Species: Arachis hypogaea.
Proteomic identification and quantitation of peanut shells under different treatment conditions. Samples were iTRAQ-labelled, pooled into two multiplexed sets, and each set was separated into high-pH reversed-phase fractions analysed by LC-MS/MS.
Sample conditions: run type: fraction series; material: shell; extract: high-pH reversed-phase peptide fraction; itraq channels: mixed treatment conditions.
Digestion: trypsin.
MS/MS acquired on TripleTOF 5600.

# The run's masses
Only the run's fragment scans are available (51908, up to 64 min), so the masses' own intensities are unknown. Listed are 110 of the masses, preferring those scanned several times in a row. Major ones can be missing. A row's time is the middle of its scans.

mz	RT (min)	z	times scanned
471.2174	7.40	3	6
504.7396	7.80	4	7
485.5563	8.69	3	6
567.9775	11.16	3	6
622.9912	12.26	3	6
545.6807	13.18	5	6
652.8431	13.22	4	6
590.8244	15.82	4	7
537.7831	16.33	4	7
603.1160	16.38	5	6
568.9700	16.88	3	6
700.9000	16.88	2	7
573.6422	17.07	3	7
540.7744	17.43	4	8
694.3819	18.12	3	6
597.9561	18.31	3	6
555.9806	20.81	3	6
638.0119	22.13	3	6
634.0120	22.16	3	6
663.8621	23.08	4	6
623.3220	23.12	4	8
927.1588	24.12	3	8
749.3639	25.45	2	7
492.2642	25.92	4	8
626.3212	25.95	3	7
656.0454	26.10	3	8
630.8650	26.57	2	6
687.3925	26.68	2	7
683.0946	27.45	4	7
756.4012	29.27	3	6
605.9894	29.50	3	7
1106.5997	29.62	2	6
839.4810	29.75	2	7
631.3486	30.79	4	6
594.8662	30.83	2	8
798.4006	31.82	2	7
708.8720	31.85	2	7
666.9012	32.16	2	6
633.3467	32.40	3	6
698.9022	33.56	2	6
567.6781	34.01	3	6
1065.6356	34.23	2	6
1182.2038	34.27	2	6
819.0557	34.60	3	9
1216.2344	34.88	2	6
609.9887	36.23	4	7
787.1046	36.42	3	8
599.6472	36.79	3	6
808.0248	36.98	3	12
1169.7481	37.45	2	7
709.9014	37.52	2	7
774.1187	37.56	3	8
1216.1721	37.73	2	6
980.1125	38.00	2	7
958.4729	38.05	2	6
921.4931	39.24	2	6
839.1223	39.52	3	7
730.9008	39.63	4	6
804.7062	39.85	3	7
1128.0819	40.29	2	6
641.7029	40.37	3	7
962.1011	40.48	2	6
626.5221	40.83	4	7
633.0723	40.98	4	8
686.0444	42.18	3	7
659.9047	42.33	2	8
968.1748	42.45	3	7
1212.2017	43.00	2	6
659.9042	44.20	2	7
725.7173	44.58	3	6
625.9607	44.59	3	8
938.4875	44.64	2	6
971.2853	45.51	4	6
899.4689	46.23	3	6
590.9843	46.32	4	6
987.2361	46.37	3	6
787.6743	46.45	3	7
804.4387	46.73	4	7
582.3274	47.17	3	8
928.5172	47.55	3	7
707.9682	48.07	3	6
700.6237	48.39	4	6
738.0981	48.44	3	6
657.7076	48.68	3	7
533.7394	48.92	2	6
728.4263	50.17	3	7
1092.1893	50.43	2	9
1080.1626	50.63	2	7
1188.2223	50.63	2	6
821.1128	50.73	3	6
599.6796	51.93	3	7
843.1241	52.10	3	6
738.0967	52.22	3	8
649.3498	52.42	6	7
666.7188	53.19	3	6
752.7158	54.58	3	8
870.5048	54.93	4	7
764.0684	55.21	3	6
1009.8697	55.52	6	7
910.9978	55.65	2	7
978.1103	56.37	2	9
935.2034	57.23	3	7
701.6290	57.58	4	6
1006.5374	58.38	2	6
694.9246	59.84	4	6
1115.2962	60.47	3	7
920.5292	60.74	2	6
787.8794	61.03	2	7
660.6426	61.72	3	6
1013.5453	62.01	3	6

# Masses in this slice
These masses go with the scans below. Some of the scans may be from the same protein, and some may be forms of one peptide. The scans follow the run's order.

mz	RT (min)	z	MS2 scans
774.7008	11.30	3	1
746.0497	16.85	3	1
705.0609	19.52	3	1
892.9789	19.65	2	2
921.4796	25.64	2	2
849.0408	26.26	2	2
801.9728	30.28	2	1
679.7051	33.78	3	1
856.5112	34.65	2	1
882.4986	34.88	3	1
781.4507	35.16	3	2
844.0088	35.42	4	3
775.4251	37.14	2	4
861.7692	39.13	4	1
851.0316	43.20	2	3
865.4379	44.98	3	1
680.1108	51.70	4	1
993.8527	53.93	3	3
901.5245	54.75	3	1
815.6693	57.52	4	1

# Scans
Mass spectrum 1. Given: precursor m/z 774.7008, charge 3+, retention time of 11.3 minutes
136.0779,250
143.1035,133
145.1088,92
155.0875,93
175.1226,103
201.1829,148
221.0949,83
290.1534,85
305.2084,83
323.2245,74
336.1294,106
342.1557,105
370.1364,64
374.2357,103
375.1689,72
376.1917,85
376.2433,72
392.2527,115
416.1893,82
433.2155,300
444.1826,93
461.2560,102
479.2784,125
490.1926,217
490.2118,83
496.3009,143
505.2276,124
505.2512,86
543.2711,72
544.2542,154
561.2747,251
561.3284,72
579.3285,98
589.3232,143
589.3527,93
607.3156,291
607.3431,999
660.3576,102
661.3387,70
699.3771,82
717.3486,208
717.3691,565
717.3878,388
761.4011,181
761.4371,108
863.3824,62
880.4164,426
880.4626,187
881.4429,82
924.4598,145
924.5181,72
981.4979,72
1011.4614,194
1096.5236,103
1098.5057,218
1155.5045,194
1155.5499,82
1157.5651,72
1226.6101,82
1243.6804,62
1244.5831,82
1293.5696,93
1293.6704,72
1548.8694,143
Best hit: [iTRAQ8plex]-SSQPGYGDAGSMYGVQGSGGR, very strong, 99%
Protein: RRM domain-containing protein (Ahy_A05g021808, A0A445CYI9)
Ions assigned: 607.3431 b3, 717.3691 y8, 880.4164 y9, 433.2155 y5, 561.2747 y6, 136.0779 imm. Y, 1098.5057 y11, 490.1926 internal PGYGD, 1011.4614 y10, 1155.5045 y12, 761.4011 b5, 544.2542 y6-NH3, 924.4598 b6, 589.3232 b3-H2O, 479.2784 b2, 1096.5236 b8, 376.1917 y4, 416.1893 y5-NH3, 543.2711 y6-H2O, 981.4979 b7, 375.1689 internal PGYG

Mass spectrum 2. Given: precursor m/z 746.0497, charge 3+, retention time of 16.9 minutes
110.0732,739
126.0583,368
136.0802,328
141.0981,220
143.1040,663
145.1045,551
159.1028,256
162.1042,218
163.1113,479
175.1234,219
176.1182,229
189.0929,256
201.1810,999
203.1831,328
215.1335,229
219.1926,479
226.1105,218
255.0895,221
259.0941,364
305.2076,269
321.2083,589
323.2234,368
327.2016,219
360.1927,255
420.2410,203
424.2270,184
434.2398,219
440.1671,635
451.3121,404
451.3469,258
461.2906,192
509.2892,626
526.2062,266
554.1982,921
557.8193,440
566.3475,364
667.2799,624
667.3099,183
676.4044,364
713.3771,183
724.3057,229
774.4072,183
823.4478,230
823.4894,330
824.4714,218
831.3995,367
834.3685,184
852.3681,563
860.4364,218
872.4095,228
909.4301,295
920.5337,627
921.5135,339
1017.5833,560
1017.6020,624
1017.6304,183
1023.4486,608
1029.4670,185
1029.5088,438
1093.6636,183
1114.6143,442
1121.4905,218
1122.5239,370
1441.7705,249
Best hit: [Acetyl]-MEHNLGQGNVPPPGSIDK[iTRAQ8plex], very strong, 99%
Protein: Histone-lysine N-methyltransferase (Ahy_B06g083715, A0A444YQF6)
Ions assigned: 554.1982 b4, 110.0732 imm. H, 440.1671 b3, 920.5337 y6, 509.2892 y7++, 667.2799 b5, 1023.4486 b9, 852.3681 b7, 1017.5833 y7, 557.8193 y8++, 451.3121 y1, 566.3475 y2, 823.4894 y5, 526.2062 a4, 724.3057 b6, 834.3685 b7-H2O

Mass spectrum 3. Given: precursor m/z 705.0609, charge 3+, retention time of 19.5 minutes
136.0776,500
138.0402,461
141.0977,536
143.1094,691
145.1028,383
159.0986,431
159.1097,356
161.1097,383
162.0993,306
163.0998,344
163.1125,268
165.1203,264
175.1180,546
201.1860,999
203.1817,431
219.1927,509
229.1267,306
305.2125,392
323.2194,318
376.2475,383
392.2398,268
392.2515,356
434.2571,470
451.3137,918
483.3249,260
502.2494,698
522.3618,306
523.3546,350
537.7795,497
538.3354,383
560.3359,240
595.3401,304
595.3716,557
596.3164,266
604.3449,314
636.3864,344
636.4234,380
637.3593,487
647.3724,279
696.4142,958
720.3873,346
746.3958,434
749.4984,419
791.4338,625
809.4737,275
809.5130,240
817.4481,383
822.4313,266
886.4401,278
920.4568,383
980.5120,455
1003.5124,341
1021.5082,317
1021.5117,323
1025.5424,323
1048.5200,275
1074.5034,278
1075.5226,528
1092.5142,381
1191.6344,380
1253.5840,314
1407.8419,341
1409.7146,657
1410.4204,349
Best hit: [iTRAQ8plex]-ETQGAETAVLLTGSK[iTRAQ8plex], very strong, 99%
Protein: RRM domain-containing protein (Ahy_A10g046955, A0A445B126)
Ions assigned: 696.4142 y4, 451.3137 y1, 791.4338 b5, 595.3716 y3, 1075.5226 b8-NH3, 434.2571 b1, 305.2125 cleaved tag, 538.3354 y8-NH3++, 920.4568 b6, 1191.6344 b9, 720.3873 b4, 1003.5124 b7-H2O, 1021.5117 b7, 809.5130 y5

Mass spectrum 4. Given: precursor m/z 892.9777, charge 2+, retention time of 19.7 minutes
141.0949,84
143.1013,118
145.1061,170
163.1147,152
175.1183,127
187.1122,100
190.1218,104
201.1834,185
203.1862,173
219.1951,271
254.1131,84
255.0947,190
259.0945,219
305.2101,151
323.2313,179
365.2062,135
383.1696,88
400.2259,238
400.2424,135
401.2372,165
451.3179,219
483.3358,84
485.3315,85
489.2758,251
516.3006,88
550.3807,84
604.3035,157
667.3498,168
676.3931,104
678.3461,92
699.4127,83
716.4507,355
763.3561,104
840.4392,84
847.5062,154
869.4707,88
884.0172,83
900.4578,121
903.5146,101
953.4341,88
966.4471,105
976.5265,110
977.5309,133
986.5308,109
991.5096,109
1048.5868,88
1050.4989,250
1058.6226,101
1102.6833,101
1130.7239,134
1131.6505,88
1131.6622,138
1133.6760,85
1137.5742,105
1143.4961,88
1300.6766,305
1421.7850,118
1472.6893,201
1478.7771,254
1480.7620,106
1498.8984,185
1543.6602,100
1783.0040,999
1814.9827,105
Best hit: [iTRAQ8plex]-VASNMQDDAPK[iTRAQ8plex] isolated at M+1, weak, 40%; [iTRAQ8plex]-TPGHTRRNC[Carbamidomethyl]PQR isolated at M+1, very weak, 5%; none of these, weak, 55%
Protein: G3BP-like protein (Ahy_A03g010828, A0A445DNN3), if the peptide is right
Ions assigned, taking the likeliest candidate: 1050.4989 b7, 451.3179 y1, 305.2101 cleaved tag, 977.5309 y6, 676.3931 b4

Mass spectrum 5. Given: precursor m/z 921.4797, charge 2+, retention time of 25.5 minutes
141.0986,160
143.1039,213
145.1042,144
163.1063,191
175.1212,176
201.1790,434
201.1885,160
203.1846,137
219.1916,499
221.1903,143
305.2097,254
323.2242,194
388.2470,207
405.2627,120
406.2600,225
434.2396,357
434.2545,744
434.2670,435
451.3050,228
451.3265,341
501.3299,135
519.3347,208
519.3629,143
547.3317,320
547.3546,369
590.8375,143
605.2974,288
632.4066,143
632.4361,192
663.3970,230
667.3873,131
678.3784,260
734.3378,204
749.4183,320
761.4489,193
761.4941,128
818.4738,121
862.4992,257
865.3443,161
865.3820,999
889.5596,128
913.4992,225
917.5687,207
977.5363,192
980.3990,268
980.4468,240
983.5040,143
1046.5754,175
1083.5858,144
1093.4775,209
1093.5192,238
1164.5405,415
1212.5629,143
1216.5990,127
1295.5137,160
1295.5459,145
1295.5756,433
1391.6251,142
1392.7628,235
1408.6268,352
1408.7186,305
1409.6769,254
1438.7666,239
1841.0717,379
Best hit: [iTRAQ8plex]-EIMALDMENTAGSR, very strong, 99%
Protein: THO complex subunit 7A (Ahy_A10g047024, A0A445B186)
Ions assigned: 865.3820 y8, 434.2545 b1, 1295.5756 y12, 1164.5405 y11, 749.4183 b4, 547.3317 b2, 605.2974 y6, 980.3990 y9, 678.3784 b3, 862.4992 b5, 305.2097 cleaved tag, 406.2600 a1, 1093.4775 y10, 519.3347 a2, 734.3378 y7, 977.5363 b6, 175.1212 y1, 1391.6251 y13-NH3

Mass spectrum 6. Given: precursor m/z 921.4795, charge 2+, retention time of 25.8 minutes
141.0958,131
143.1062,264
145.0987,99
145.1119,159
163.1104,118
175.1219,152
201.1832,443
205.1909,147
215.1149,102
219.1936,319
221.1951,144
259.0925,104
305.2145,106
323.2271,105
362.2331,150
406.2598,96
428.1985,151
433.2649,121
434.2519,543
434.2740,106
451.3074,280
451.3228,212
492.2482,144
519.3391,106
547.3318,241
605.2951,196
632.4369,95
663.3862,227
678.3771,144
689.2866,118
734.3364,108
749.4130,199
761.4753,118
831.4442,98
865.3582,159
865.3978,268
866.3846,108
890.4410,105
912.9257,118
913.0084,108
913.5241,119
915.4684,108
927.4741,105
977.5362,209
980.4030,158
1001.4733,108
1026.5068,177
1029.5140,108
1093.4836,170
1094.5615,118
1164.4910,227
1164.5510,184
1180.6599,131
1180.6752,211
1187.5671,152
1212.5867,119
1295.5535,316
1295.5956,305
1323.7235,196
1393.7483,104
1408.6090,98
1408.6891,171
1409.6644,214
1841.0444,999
The same precursor as scan 5 and at about the same time. The peaks in common include that scan's b4, b6, y1, y6, y7, y9, y10 and y12.
Best hit: [iTRAQ8plex]-EIMALDMENTAGSR, very strong, 99%
Protein: THO complex subunit 7A (Ahy_A10g047024, A0A445B186)
Ions assigned: 434.2519 b1, 1295.5535 y12, 547.3318 b2, 977.5362 b6, 749.4130 b4, 605.2951 y6, 1093.4836 y10, 980.4030 y9, 175.1219 y1, 678.3771 b3, 912.9257 p-NH3++, 734.3364 y7, 519.3391 a2, 406.2598 a1

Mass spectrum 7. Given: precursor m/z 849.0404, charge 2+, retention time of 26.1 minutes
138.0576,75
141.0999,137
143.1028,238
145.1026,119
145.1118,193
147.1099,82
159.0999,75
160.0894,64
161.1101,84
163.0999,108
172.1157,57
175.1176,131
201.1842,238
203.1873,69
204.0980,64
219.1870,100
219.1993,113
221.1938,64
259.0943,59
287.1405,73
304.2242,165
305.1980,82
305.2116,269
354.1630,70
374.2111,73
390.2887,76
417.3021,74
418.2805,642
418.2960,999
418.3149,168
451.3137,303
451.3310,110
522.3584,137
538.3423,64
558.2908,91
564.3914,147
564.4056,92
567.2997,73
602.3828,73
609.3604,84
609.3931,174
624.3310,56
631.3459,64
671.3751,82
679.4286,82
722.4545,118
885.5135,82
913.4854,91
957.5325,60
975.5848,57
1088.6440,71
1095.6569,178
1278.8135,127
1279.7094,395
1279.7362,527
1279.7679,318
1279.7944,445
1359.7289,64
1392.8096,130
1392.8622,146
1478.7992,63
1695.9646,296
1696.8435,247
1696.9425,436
Best hit: [iTRAQ8plex]-IPSPLYISAK[iTRAQ8plex], very strong, 98%
Protein: Histone-lysine N-methyltransferase (Ahy_B06g083715, A0A444YQF6)
Ions assigned: 418.2960 b1, 1279.7679 y9, 451.3137 y1, 305.2116 cleaved tag, 1095.6569 y7, 609.3931 y3, 522.3584 y2, 558.2908 internal PSPLY, 671.3751 internal PSPLYI, 602.3828 b3, 374.2111 internal PLY, 1088.6440 b7, 975.5848 b6

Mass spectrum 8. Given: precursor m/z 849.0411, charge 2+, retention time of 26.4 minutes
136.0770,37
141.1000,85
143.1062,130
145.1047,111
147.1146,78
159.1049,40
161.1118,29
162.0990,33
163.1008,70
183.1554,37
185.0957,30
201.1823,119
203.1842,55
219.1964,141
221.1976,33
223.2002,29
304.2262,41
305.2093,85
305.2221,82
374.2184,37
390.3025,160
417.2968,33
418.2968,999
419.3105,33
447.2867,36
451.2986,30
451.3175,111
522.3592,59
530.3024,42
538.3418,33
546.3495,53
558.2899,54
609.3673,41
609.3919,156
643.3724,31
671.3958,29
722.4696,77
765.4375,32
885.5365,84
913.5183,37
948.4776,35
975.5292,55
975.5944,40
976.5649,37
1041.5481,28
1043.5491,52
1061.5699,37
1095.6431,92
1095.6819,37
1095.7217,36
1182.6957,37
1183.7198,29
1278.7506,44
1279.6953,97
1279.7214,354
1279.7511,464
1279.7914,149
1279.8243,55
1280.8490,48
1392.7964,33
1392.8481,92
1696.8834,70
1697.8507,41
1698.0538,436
The same precursor as scan 7 and at about the same time. Shared peaks include scan 7's b1, b6, y1, y2, y3 and y9.
Best hit: [iTRAQ8plex]-IPSPLYISAK[iTRAQ8plex], very strong, 99%
Protein: Histone-lysine N-methyltransferase (Ahy_B06g083715, A0A444YQF6)
Ions assigned: 418.2968 b1, 1279.7511 y9, 390.3025 a1, 609.3919 y3, 451.3175 y1, 885.5365 y5, 722.4696 y4, 522.3592 y2, 558.2899 internal PSPLY, 975.5944 b6, 136.0770 imm. Y, 1095.6819 y7, 1182.6957 y8

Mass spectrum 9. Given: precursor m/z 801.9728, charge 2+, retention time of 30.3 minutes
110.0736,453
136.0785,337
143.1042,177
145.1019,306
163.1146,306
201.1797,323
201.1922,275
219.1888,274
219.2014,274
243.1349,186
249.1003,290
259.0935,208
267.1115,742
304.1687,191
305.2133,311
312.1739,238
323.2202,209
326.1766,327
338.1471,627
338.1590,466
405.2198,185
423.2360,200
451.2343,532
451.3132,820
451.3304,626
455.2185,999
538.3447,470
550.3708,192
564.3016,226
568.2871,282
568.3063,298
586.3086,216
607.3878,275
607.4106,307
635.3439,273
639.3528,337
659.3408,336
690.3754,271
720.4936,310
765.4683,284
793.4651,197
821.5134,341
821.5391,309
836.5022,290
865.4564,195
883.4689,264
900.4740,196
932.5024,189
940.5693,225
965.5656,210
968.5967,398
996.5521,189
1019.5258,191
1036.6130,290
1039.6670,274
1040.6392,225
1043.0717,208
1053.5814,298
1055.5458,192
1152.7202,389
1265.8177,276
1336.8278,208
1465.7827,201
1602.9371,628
Best hit: EHALLAFTLGVK[iTRAQ8plex], very strong, 99%
Protein: Elongation factor 1-alpha (Ahy_A09g041498, A0A445BD10)
Ions assigned: 451.3132 y1, 267.1115 b2, 338.1471 b3, 451.2343 b4, 110.0736 imm. H, 968.5967 y6, 1152.7202 y8, 305.2133 cleaved tag, 720.4936 y4, 821.5391 y5, 607.4106 y3, 1053.5814 b10, 249.1003 b2-H2O, 1265.8177 y9, 635.3439 b6, 883.4689 b8, 1336.8278 y10, 423.2360 a4, 793.4651 p-NH3++, 865.4564 b8-H2O, 996.5521 b9

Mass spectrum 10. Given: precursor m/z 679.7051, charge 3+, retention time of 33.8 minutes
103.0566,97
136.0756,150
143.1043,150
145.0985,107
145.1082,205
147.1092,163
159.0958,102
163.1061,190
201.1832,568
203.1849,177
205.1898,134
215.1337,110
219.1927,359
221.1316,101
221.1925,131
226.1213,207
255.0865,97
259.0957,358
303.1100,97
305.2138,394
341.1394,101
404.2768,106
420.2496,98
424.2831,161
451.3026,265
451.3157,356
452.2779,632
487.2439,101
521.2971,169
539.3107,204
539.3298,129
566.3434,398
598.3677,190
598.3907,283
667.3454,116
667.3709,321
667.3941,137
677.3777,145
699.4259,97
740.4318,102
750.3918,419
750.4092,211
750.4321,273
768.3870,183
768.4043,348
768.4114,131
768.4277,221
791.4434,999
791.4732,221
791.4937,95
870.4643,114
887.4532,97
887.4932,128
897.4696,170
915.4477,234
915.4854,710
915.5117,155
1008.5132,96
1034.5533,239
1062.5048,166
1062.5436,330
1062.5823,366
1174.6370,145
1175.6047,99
Best hit: [iTRAQ8plex]-FSQTFFLAPQDK[iTRAQ8plex], very strong, 99%
Protein: a variant or close relative of G3BP-like protein (Ahy_A03g010828, A0A445DNN3)
Ions assigned: 791.4434 y4, 915.4854 b5, 452.2779 b1, 566.3434 y2, 451.3157 y1, 1062.5436 b6, 667.3709 b3, 1034.5533 a6, 750.4092 b4-H2O, 539.3107 b2, 897.4696 b5-H2O, 521.2971 b2-H2O, 424.2831 a1, 677.3777 y3-NH3, 768.4114 b4, 887.4932 a5

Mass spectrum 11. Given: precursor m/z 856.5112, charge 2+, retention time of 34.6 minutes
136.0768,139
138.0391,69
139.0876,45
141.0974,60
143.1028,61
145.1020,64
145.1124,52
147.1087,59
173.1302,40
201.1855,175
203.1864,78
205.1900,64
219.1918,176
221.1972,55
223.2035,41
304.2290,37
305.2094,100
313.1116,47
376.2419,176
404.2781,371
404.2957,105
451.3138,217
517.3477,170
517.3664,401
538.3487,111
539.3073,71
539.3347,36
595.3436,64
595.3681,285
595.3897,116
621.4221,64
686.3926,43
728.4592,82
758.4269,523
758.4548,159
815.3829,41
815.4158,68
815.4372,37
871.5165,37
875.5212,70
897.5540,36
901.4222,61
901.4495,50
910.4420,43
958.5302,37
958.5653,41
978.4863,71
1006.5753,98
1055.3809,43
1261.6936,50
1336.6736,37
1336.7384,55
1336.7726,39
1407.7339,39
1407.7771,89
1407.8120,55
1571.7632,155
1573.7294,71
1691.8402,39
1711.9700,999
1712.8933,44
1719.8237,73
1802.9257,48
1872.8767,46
Best hit: [iTRAQ8plex]-AYFEYLGLK[iTRAQ8plex], strong, 90%
Protein: S-methyl-5-thioribose kinase (Ahy_B09g099973, A0A444XWE9)
Ions assigned: 1711.9700 p, 451.3138 y1, 376.2419 b1, 136.0768 imm. Y, 305.2094 cleaved tag, 539.3073 b2, 978.4863 b5, 815.4158 b4, 621.4221 y3, 1336.7384 y8, 1261.6936 b8, 686.3926 b3, 897.5540 y5

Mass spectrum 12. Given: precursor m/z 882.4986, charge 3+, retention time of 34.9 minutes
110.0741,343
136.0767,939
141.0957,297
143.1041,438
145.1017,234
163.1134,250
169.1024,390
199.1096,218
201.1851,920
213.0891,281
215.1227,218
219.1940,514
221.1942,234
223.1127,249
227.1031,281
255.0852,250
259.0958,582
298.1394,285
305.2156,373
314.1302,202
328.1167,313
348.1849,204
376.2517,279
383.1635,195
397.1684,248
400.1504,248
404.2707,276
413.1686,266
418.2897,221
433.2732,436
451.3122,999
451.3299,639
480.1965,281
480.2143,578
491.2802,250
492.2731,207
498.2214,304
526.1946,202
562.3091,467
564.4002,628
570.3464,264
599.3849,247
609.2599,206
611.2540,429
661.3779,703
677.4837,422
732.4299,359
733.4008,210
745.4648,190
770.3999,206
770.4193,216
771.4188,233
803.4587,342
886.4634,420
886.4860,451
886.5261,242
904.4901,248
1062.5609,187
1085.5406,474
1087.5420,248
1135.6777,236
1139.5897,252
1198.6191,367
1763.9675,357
Best hit: [iTRAQ8plex]-GEAVAATYAFGPAEDDVIIK[iTRAQ8plex], strong, 90%
Protein: THO complex subunit 7A (Ahy_A10g047024, A0A445B186)
Ions assigned: 451.3122 y1, 136.0767 imm. Y, 661.3779 b4, 564.4002 y2, 562.3091 b3, 886.4860 b7-H2O, 677.4837 y3, 732.4299 b5, 803.4587 b6, 298.1394 internal PAE, 491.2802 b2, 904.4901 b7

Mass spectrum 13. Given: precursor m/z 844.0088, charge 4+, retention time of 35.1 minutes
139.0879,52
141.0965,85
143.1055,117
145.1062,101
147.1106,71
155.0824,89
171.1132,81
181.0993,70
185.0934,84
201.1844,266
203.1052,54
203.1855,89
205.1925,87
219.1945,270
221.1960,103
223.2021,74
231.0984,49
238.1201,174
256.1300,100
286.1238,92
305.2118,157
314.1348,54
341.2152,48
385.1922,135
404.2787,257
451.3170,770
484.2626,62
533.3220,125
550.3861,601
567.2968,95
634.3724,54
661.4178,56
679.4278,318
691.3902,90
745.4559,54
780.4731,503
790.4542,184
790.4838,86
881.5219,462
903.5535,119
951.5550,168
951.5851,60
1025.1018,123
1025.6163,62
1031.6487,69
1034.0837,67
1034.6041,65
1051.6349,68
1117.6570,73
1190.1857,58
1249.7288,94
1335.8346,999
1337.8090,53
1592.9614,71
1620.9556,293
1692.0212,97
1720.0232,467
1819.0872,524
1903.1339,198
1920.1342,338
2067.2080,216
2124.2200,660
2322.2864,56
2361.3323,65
Best hit: [iTRAQ8plex]-VETGVLK[iTRAQ8plex]PGMVVTFGPTGLTTEVK[iTRAQ8plex], very strong, 99%
Protein: Elongation factor 1-alpha (Ahy_A09g041498, A0A445BD10)
Ions assigned: 1335.8346 b7, 451.3170 y1, 2124.2200 b15, 550.3861 y2, 1819.0872 b12, 780.4731 y4, 1720.0232 b11, 881.5219 y5, 1920.1342 b13, 679.4278 y3, 1620.9556 b10, 404.2787 b1, 2067.2080 b14, 1903.1339 b13-NH3, 790.4542 b5, 238.1201 internal GPT-H2O, 305.2118 cleaved tag, 385.1922 internal PGMV, 533.3220 b2, 1025.1018 b14-H2O++, 903.5535 b6, 256.1300 internal GPT, 1692.0212 a11, 1249.7288 y9, 286.1238 internal PGM, 691.3902 b4, 155.0824 internal PG, 171.1132 internal GL, 1592.9614 a10, 1051.6349 y7, 2361.3323 b18-H2O, 1034.6041 y7-NH3, 1190.1857 b18++, 661.4178 y3-H2O, 745.4559 b9++, 634.3724 b3, 231.0984 internal ET

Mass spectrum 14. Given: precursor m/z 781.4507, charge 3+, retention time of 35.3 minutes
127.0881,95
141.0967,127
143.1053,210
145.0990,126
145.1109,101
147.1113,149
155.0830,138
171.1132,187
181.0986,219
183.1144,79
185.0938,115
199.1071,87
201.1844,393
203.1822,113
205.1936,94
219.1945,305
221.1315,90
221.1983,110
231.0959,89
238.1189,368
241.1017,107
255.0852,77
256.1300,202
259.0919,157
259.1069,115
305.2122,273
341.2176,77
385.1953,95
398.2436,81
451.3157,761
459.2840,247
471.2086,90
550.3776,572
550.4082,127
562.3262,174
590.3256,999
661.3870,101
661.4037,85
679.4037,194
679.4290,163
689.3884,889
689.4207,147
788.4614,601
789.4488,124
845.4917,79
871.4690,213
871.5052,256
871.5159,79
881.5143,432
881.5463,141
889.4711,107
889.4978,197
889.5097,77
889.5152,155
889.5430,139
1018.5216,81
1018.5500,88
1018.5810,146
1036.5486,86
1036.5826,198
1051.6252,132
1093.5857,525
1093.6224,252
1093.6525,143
Against scan 13, this peptide measures about 1030.68 Da lighter. Shared peaks include scan 13's y1, y2, y3, y5 and y7.
Best hit: [iTRAQ8plex]-PGMVVTFGPTGLTTEVK[iTRAQ8plex], very strong, 99%
Protein: Elongation factor 1-alpha (Ahy_A09g041498, A0A445BD10)
Ions assigned: 590.3256 b3, 689.3884 b4, 451.3157 y1, 788.4614 b5, 550.3776 y2, 1093.5857 b8, 881.5143 y5, 238.1189 internal GPT-H2O, 305.2122 cleaved tag, 871.5052 b6-H2O, 459.2840 b2, 256.1300 internal GPT, 1036.5826 b7, 171.1132 internal GL, 562.3262 a3, 679.4290 y3, 1018.5810 b7-H2O, 1051.6252 y7, 231.0959 internal TE, 199.1071 internal PT, 661.4037 y3-H2O, 889.5097 b6

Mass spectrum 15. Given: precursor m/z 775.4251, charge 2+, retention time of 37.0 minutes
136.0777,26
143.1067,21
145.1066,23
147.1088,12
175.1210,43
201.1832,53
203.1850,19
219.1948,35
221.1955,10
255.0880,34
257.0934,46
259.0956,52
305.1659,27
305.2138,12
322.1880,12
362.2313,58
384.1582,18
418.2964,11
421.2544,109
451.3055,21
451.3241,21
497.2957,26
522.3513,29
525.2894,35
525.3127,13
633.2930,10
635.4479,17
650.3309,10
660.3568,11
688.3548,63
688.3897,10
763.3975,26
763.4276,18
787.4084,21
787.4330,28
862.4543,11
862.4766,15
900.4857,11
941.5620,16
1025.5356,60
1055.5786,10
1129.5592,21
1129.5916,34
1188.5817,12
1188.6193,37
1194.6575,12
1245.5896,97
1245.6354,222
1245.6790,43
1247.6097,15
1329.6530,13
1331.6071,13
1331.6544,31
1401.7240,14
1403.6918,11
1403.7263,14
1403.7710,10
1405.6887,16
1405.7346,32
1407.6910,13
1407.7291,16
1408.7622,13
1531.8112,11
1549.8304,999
Best hit: [iTRAQ8plex]-GYYVLNDVFR, very strong, 99%
Protein: G3BP-like protein (Ahy_A03g010828, A0A445DNN3)
Ions assigned: 1549.8304 p, 421.2544 y3, 688.3548 b3, 1025.5356 y8, 362.2313 b1, 175.1210 y1, 1188.6193 y9, 525.2894 b2, 1129.5916 b7, 787.4330 b4, 305.1659 y2-NH3, 497.2957 a2, 136.0777 imm. Y, 763.3975 y6, 862.4766 y7, 305.2138 cleaved tag, 322.1880 y2, 660.3568 a3, 650.3309 y5, 633.2930 y5-NH3

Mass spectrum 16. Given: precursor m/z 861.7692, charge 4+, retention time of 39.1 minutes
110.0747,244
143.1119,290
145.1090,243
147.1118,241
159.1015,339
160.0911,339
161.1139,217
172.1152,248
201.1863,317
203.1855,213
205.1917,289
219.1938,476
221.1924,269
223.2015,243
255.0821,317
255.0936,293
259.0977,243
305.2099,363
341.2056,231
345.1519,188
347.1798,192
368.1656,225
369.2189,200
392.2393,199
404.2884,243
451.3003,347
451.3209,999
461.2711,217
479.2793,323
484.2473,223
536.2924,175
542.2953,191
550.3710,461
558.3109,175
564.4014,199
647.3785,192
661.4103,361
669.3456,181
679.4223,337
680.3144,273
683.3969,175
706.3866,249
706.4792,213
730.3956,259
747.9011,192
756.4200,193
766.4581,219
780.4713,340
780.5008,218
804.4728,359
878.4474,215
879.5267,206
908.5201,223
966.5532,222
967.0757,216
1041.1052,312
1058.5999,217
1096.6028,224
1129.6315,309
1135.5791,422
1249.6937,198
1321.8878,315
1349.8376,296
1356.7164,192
Best hit: [iTRAQ8plex]-VETGILK[iTRAQ8plex]PGM[Oxidation]VVTFAPTGLQTEVK[iTRAQ8plex], strong, 85%; none of these, very weak, 15%
Protein: a variant or close relative of Elongation factor 1-alpha (Ahy_A09g041498, A0A445BD10)
Ions assigned: 451.3209 y1, 305.2099 cleaved tag, 661.4103 y3-H2O, 804.4728 b5, 780.4713 y4, 679.4223 y3, 1349.8376 b7, 404.2884 b1, 908.5201 y5, 966.5532 b13-H2O++, 967.0757 b13-NH3++

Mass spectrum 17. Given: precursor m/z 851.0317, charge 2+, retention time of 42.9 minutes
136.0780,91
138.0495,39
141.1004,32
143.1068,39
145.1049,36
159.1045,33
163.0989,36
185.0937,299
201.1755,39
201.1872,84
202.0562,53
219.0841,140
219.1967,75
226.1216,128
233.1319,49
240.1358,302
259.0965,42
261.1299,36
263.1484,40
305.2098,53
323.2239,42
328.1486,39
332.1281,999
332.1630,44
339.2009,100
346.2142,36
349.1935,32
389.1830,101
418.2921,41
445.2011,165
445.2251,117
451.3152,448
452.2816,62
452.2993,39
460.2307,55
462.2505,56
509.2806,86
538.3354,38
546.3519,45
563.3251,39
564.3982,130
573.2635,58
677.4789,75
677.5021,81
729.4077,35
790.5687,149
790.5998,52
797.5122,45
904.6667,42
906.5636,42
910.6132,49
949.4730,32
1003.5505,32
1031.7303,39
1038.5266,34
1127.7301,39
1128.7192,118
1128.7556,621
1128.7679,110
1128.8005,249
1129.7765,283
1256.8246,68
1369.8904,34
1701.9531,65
Best hit: [Acetyl]-AAM[Oxidation]LQPQIILLK[iTRAQ8plex], very strong, 99%
Protein: T-complex protein 1 subunit eta (Ahy_B07g088363, A0A444YEC9)
Ions assigned: 332.1281 b3, 451.3152 y1, 185.0937 b2, 790.5687 y4, 564.3982 y2, 1128.7679 y7, 389.1830 internal M[Oxidation]LQ, 339.2009 internal LQP, 677.4789 y3, 1256.8246 y8, 573.2635 b5, 305.2098 cleaved tag, 332.1630 internal AM[Oxidation]L, 1031.7303 y6, 1369.8904 y9

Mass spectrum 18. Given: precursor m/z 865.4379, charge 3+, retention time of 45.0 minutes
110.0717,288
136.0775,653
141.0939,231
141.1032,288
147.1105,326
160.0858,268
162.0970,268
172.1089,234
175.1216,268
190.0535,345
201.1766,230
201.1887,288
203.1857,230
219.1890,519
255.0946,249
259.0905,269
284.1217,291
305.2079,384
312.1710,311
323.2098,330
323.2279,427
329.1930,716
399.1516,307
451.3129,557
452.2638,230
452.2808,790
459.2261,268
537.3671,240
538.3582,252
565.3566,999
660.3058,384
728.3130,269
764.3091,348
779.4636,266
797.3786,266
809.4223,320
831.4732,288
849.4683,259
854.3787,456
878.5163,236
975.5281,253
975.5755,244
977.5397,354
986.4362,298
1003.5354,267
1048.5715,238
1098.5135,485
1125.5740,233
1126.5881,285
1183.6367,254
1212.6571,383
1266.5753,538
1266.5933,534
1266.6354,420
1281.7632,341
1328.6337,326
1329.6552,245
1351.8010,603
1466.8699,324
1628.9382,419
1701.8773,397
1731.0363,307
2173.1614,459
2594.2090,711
Best hit: [iTRAQ8plex]-FLPSEFGMDPALMGHAMEPGR, strong, 90%
Protein: NmrA-like domain-containing protein (Ahy_Scaffold1g107357, A0A444WVF7)
Ions assigned: 565.3566 b2, 452.2808 b1, 329.1930 y3, 1266.5933 y12, 1098.5135 y10, 854.3787 y8, 305.2079 cleaved tag, 660.3058 y6, 1328.6337 b9, 312.1710 y3-NH3, 284.1217 internal DPA, 110.0717 imm. H, 175.1216 y1, 797.3786 y7, 537.3671 a2

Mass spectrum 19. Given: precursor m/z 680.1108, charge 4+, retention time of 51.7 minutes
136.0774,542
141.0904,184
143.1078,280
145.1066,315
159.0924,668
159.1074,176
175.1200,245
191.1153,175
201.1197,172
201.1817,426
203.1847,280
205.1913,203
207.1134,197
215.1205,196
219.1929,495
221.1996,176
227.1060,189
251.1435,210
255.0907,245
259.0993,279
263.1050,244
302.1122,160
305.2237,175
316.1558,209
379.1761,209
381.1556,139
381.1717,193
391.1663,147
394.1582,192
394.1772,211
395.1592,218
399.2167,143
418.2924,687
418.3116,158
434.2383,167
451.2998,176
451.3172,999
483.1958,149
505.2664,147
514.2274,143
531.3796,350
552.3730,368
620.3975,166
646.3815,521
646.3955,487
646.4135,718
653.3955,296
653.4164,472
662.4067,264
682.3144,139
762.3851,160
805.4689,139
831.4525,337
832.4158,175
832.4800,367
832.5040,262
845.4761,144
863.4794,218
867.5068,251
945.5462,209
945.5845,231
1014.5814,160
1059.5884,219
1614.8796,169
Best hit: unknown

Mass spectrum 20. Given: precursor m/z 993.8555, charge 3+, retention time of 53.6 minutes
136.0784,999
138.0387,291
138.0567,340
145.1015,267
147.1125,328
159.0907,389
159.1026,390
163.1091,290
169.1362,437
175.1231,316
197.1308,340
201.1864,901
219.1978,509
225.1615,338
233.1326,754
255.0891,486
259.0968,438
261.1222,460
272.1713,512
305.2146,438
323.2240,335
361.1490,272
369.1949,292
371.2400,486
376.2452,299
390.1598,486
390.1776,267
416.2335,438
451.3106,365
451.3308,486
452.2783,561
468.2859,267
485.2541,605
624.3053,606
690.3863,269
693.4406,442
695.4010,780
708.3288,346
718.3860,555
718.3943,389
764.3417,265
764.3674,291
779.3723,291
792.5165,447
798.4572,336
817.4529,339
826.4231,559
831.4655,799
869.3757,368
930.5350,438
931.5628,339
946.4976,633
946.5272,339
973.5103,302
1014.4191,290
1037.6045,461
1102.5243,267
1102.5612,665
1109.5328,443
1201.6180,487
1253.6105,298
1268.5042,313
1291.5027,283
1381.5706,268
Best hit: [iTRAQ8plex]-YLNMFEVPVANGSGSYPYSLDVPR, strong, 90%
Protein: Proteasome activator subunit 4 (Ahy_A01g004510, A0A445EW91)
Ions assigned: 695.4010 b3, 1102.5612 b6, 946.4976 y8, 272.1713 y2, 1201.6180 b7, 371.2400 y3, 305.2146 cleaved tag, 973.5103 b5, 1253.6105 y11

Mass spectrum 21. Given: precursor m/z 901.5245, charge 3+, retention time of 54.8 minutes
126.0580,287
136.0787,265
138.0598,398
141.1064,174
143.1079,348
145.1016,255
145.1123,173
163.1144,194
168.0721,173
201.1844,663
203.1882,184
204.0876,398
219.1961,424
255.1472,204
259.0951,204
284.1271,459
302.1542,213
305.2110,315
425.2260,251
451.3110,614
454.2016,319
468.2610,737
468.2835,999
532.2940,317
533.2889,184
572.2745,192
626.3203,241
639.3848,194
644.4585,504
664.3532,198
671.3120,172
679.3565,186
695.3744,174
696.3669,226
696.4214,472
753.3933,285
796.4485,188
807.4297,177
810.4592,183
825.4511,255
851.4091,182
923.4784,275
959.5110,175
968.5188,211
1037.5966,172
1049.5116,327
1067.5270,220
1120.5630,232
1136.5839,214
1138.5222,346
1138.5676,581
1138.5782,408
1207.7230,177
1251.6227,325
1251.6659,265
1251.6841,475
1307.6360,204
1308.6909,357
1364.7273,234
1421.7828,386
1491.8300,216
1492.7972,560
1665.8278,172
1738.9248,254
Best hit: [iTRAQ8plex]-YPNTGTEALLMGILVEGTSK[iTRAQ8plex], very strong, 99%
Protein: Clp R domain-containing protein (Ahy_B05g074158, A0A444YY37)
Ions assigned: 468.2835 b1, 451.3110 y1, 1138.5676 b8, 696.4214 y4, 1049.5116 b7-H2O, 305.2110 cleaved tag, 1251.6659 b9, 825.4511 y5, 1364.7273 b10, 1120.5630 b8-H2O, 1067.5270 b7, 302.1542 internal LMG, 1207.7230 y9, 1037.5966 y7

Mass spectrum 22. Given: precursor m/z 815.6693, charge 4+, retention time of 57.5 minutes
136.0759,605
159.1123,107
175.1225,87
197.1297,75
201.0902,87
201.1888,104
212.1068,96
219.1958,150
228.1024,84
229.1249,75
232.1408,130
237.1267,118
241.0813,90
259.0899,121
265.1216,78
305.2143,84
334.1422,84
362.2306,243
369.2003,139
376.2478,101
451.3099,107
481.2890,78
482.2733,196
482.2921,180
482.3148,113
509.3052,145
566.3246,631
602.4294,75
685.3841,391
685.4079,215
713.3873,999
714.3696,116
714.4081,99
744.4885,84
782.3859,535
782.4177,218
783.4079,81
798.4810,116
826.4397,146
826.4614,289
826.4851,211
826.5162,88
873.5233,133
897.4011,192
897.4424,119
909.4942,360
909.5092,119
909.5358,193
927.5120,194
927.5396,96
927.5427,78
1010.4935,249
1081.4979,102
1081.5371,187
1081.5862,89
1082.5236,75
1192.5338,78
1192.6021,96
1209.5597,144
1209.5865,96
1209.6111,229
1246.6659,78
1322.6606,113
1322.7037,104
Best hit: [iTRAQ8plex]-GFGFITYSSVEEASSAIQALDGQDLHGR, very strong, 99%
Protein: RRM domain-containing protein (Ahy_B10g105262, A0A444X7K9)
Ions assigned: 713.3873 b4, 566.3246 b3, 136.0759 imm. Y, 782.3859 y7, 1010.4935 y9, 362.2306 b1, 826.4851 b5, 927.5120 b6, 897.4011 y8, 1081.5371 y10, 482.2921 y4, 509.3052 b2, 369.2003 y3, 232.1408 y2, 259.0899 internal EE, 909.5092 b6-H2O, 798.4810 a5, 1322.6606 y12, 1209.5865 y11, 241.0813 internal EE-H2O

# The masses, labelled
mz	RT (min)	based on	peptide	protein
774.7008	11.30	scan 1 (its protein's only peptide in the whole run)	[iTRAQ8plex]-SSQPGYGDAGSMYGVQGSGGR	RRM domain-containing protein (A0A445CYI9) (rests on one peptide)
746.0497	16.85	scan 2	[Acetyl]-MEHNLGQGNVPPPGSIDK[iTRAQ8plex]	Histone-lysine N-methyltransferase (A0A444YQF6)
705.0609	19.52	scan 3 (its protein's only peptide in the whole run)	[iTRAQ8plex]-ETQGAETAVLLTGSK[iTRAQ8plex]	RRM domain-containing protein (A0A445B126) (rests on one peptide)
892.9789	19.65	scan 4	[iTRAQ8plex]-VASNMQDDAPK[iTRAQ8plex] isolated at M+1 (only a guess)	G3BP-like protein (A0A445DNN3), if the peptide is right
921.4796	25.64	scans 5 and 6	[iTRAQ8plex]-EIMALDMENTAGSR	THO complex subunit 7A (A0A445B186)
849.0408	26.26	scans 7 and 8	[iTRAQ8plex]-IPSPLYISAK[iTRAQ8plex]	Histone-lysine N-methyltransferase (A0A444YQF6)
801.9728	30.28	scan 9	EHALLAFTLGVK[iTRAQ8plex]	Elongation factor 1-alpha (A0A445BD10)
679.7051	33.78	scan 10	[iTRAQ8plex]-FSQTFFLAPQDK[iTRAQ8plex]	a variant or close relative of G3BP-like protein (A0A445DNN3)
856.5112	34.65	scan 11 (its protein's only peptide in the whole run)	[iTRAQ8plex]-AYFEYLGLK[iTRAQ8plex]	S-methyl-5-thioribose kinase (A0A444XWE9) (rests on one peptide)
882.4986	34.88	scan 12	[iTRAQ8plex]-GEAVAATYAFGPAEDDVIIK[iTRAQ8plex]	THO complex subunit 7A (A0A445B186)
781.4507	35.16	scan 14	[iTRAQ8plex]-PGMVVTFGPTGLTTEVK[iTRAQ8plex]	Elongation factor 1-alpha (A0A445BD10)
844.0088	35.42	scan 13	[iTRAQ8plex]-VETGVLK[iTRAQ8plex]PGMVVTFGPTGLTTEVK[iTRAQ8plex]	Elongation factor 1-alpha (A0A445BD10)
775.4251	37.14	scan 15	[iTRAQ8plex]-GYYVLNDVFR	G3BP-like protein (A0A445DNN3)
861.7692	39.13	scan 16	[iTRAQ8plex]-VETGILK[iTRAQ8plex]PGM[Oxidation]VVTFAPTGLQTEVK[iTRAQ8plex]	a variant or close relative of Elongation factor 1-alpha (A0A445BD10)
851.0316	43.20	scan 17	[Acetyl]-AAM[Oxidation]LQPQIILLK[iTRAQ8plex]	T-complex protein 1 subunit eta (A0A444YEC9)
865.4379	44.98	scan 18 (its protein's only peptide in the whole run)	[iTRAQ8plex]-FLPSEFGMDPALMGHAMEPGR	NmrA-like domain-containing protein (A0A444WVF7) (rests on one peptide)
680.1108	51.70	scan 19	unassigned	-
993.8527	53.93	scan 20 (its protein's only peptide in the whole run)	[iTRAQ8plex]-YLNMFEVPVANGSGSYPYSLDVPR	Proteasome activator subunit 4 (A0A445EW91) (rests on one peptide)
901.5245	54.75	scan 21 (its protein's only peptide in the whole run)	[iTRAQ8plex]-YPNTGTEALLMGILVEGTSK[iTRAQ8plex]	Clp R domain-containing protein (A0A444YY37) (rests on one peptide)
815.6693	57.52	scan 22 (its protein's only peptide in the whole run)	[iTRAQ8plex]-GFGFITYSSVEEASSAIQALDGQDLHGR	RRM domain-containing protein (A0A444X7K9) (rests on one peptide)

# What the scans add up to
- Scans 2, 7 and 8: 2 peptides of Histone-lysine N-methyltransferase (Ahy_B06g083715, A0A444YQF6). These scans cover residues 1-18 and 609-618 of its 697 residues.
- Scans 5, 6 and 12: 2 peptides of THO complex subunit 7A (Ahy_A10g047024, A0A445B186). These scans cover residues 11-30 and 170-183 of its 242 residues.
- Scans 9, 13, 14 and 16: 4 peptides of Elongation factor 1-alpha (Ahy_A09g041498, A0A445BD10) or of its close relatives.
- Scans 10 and 15: 2 peptides of G3BP-like protein (Ahy_A03g010828, A0A445DNN3) or of its close relatives. Scan 4 may belong here too.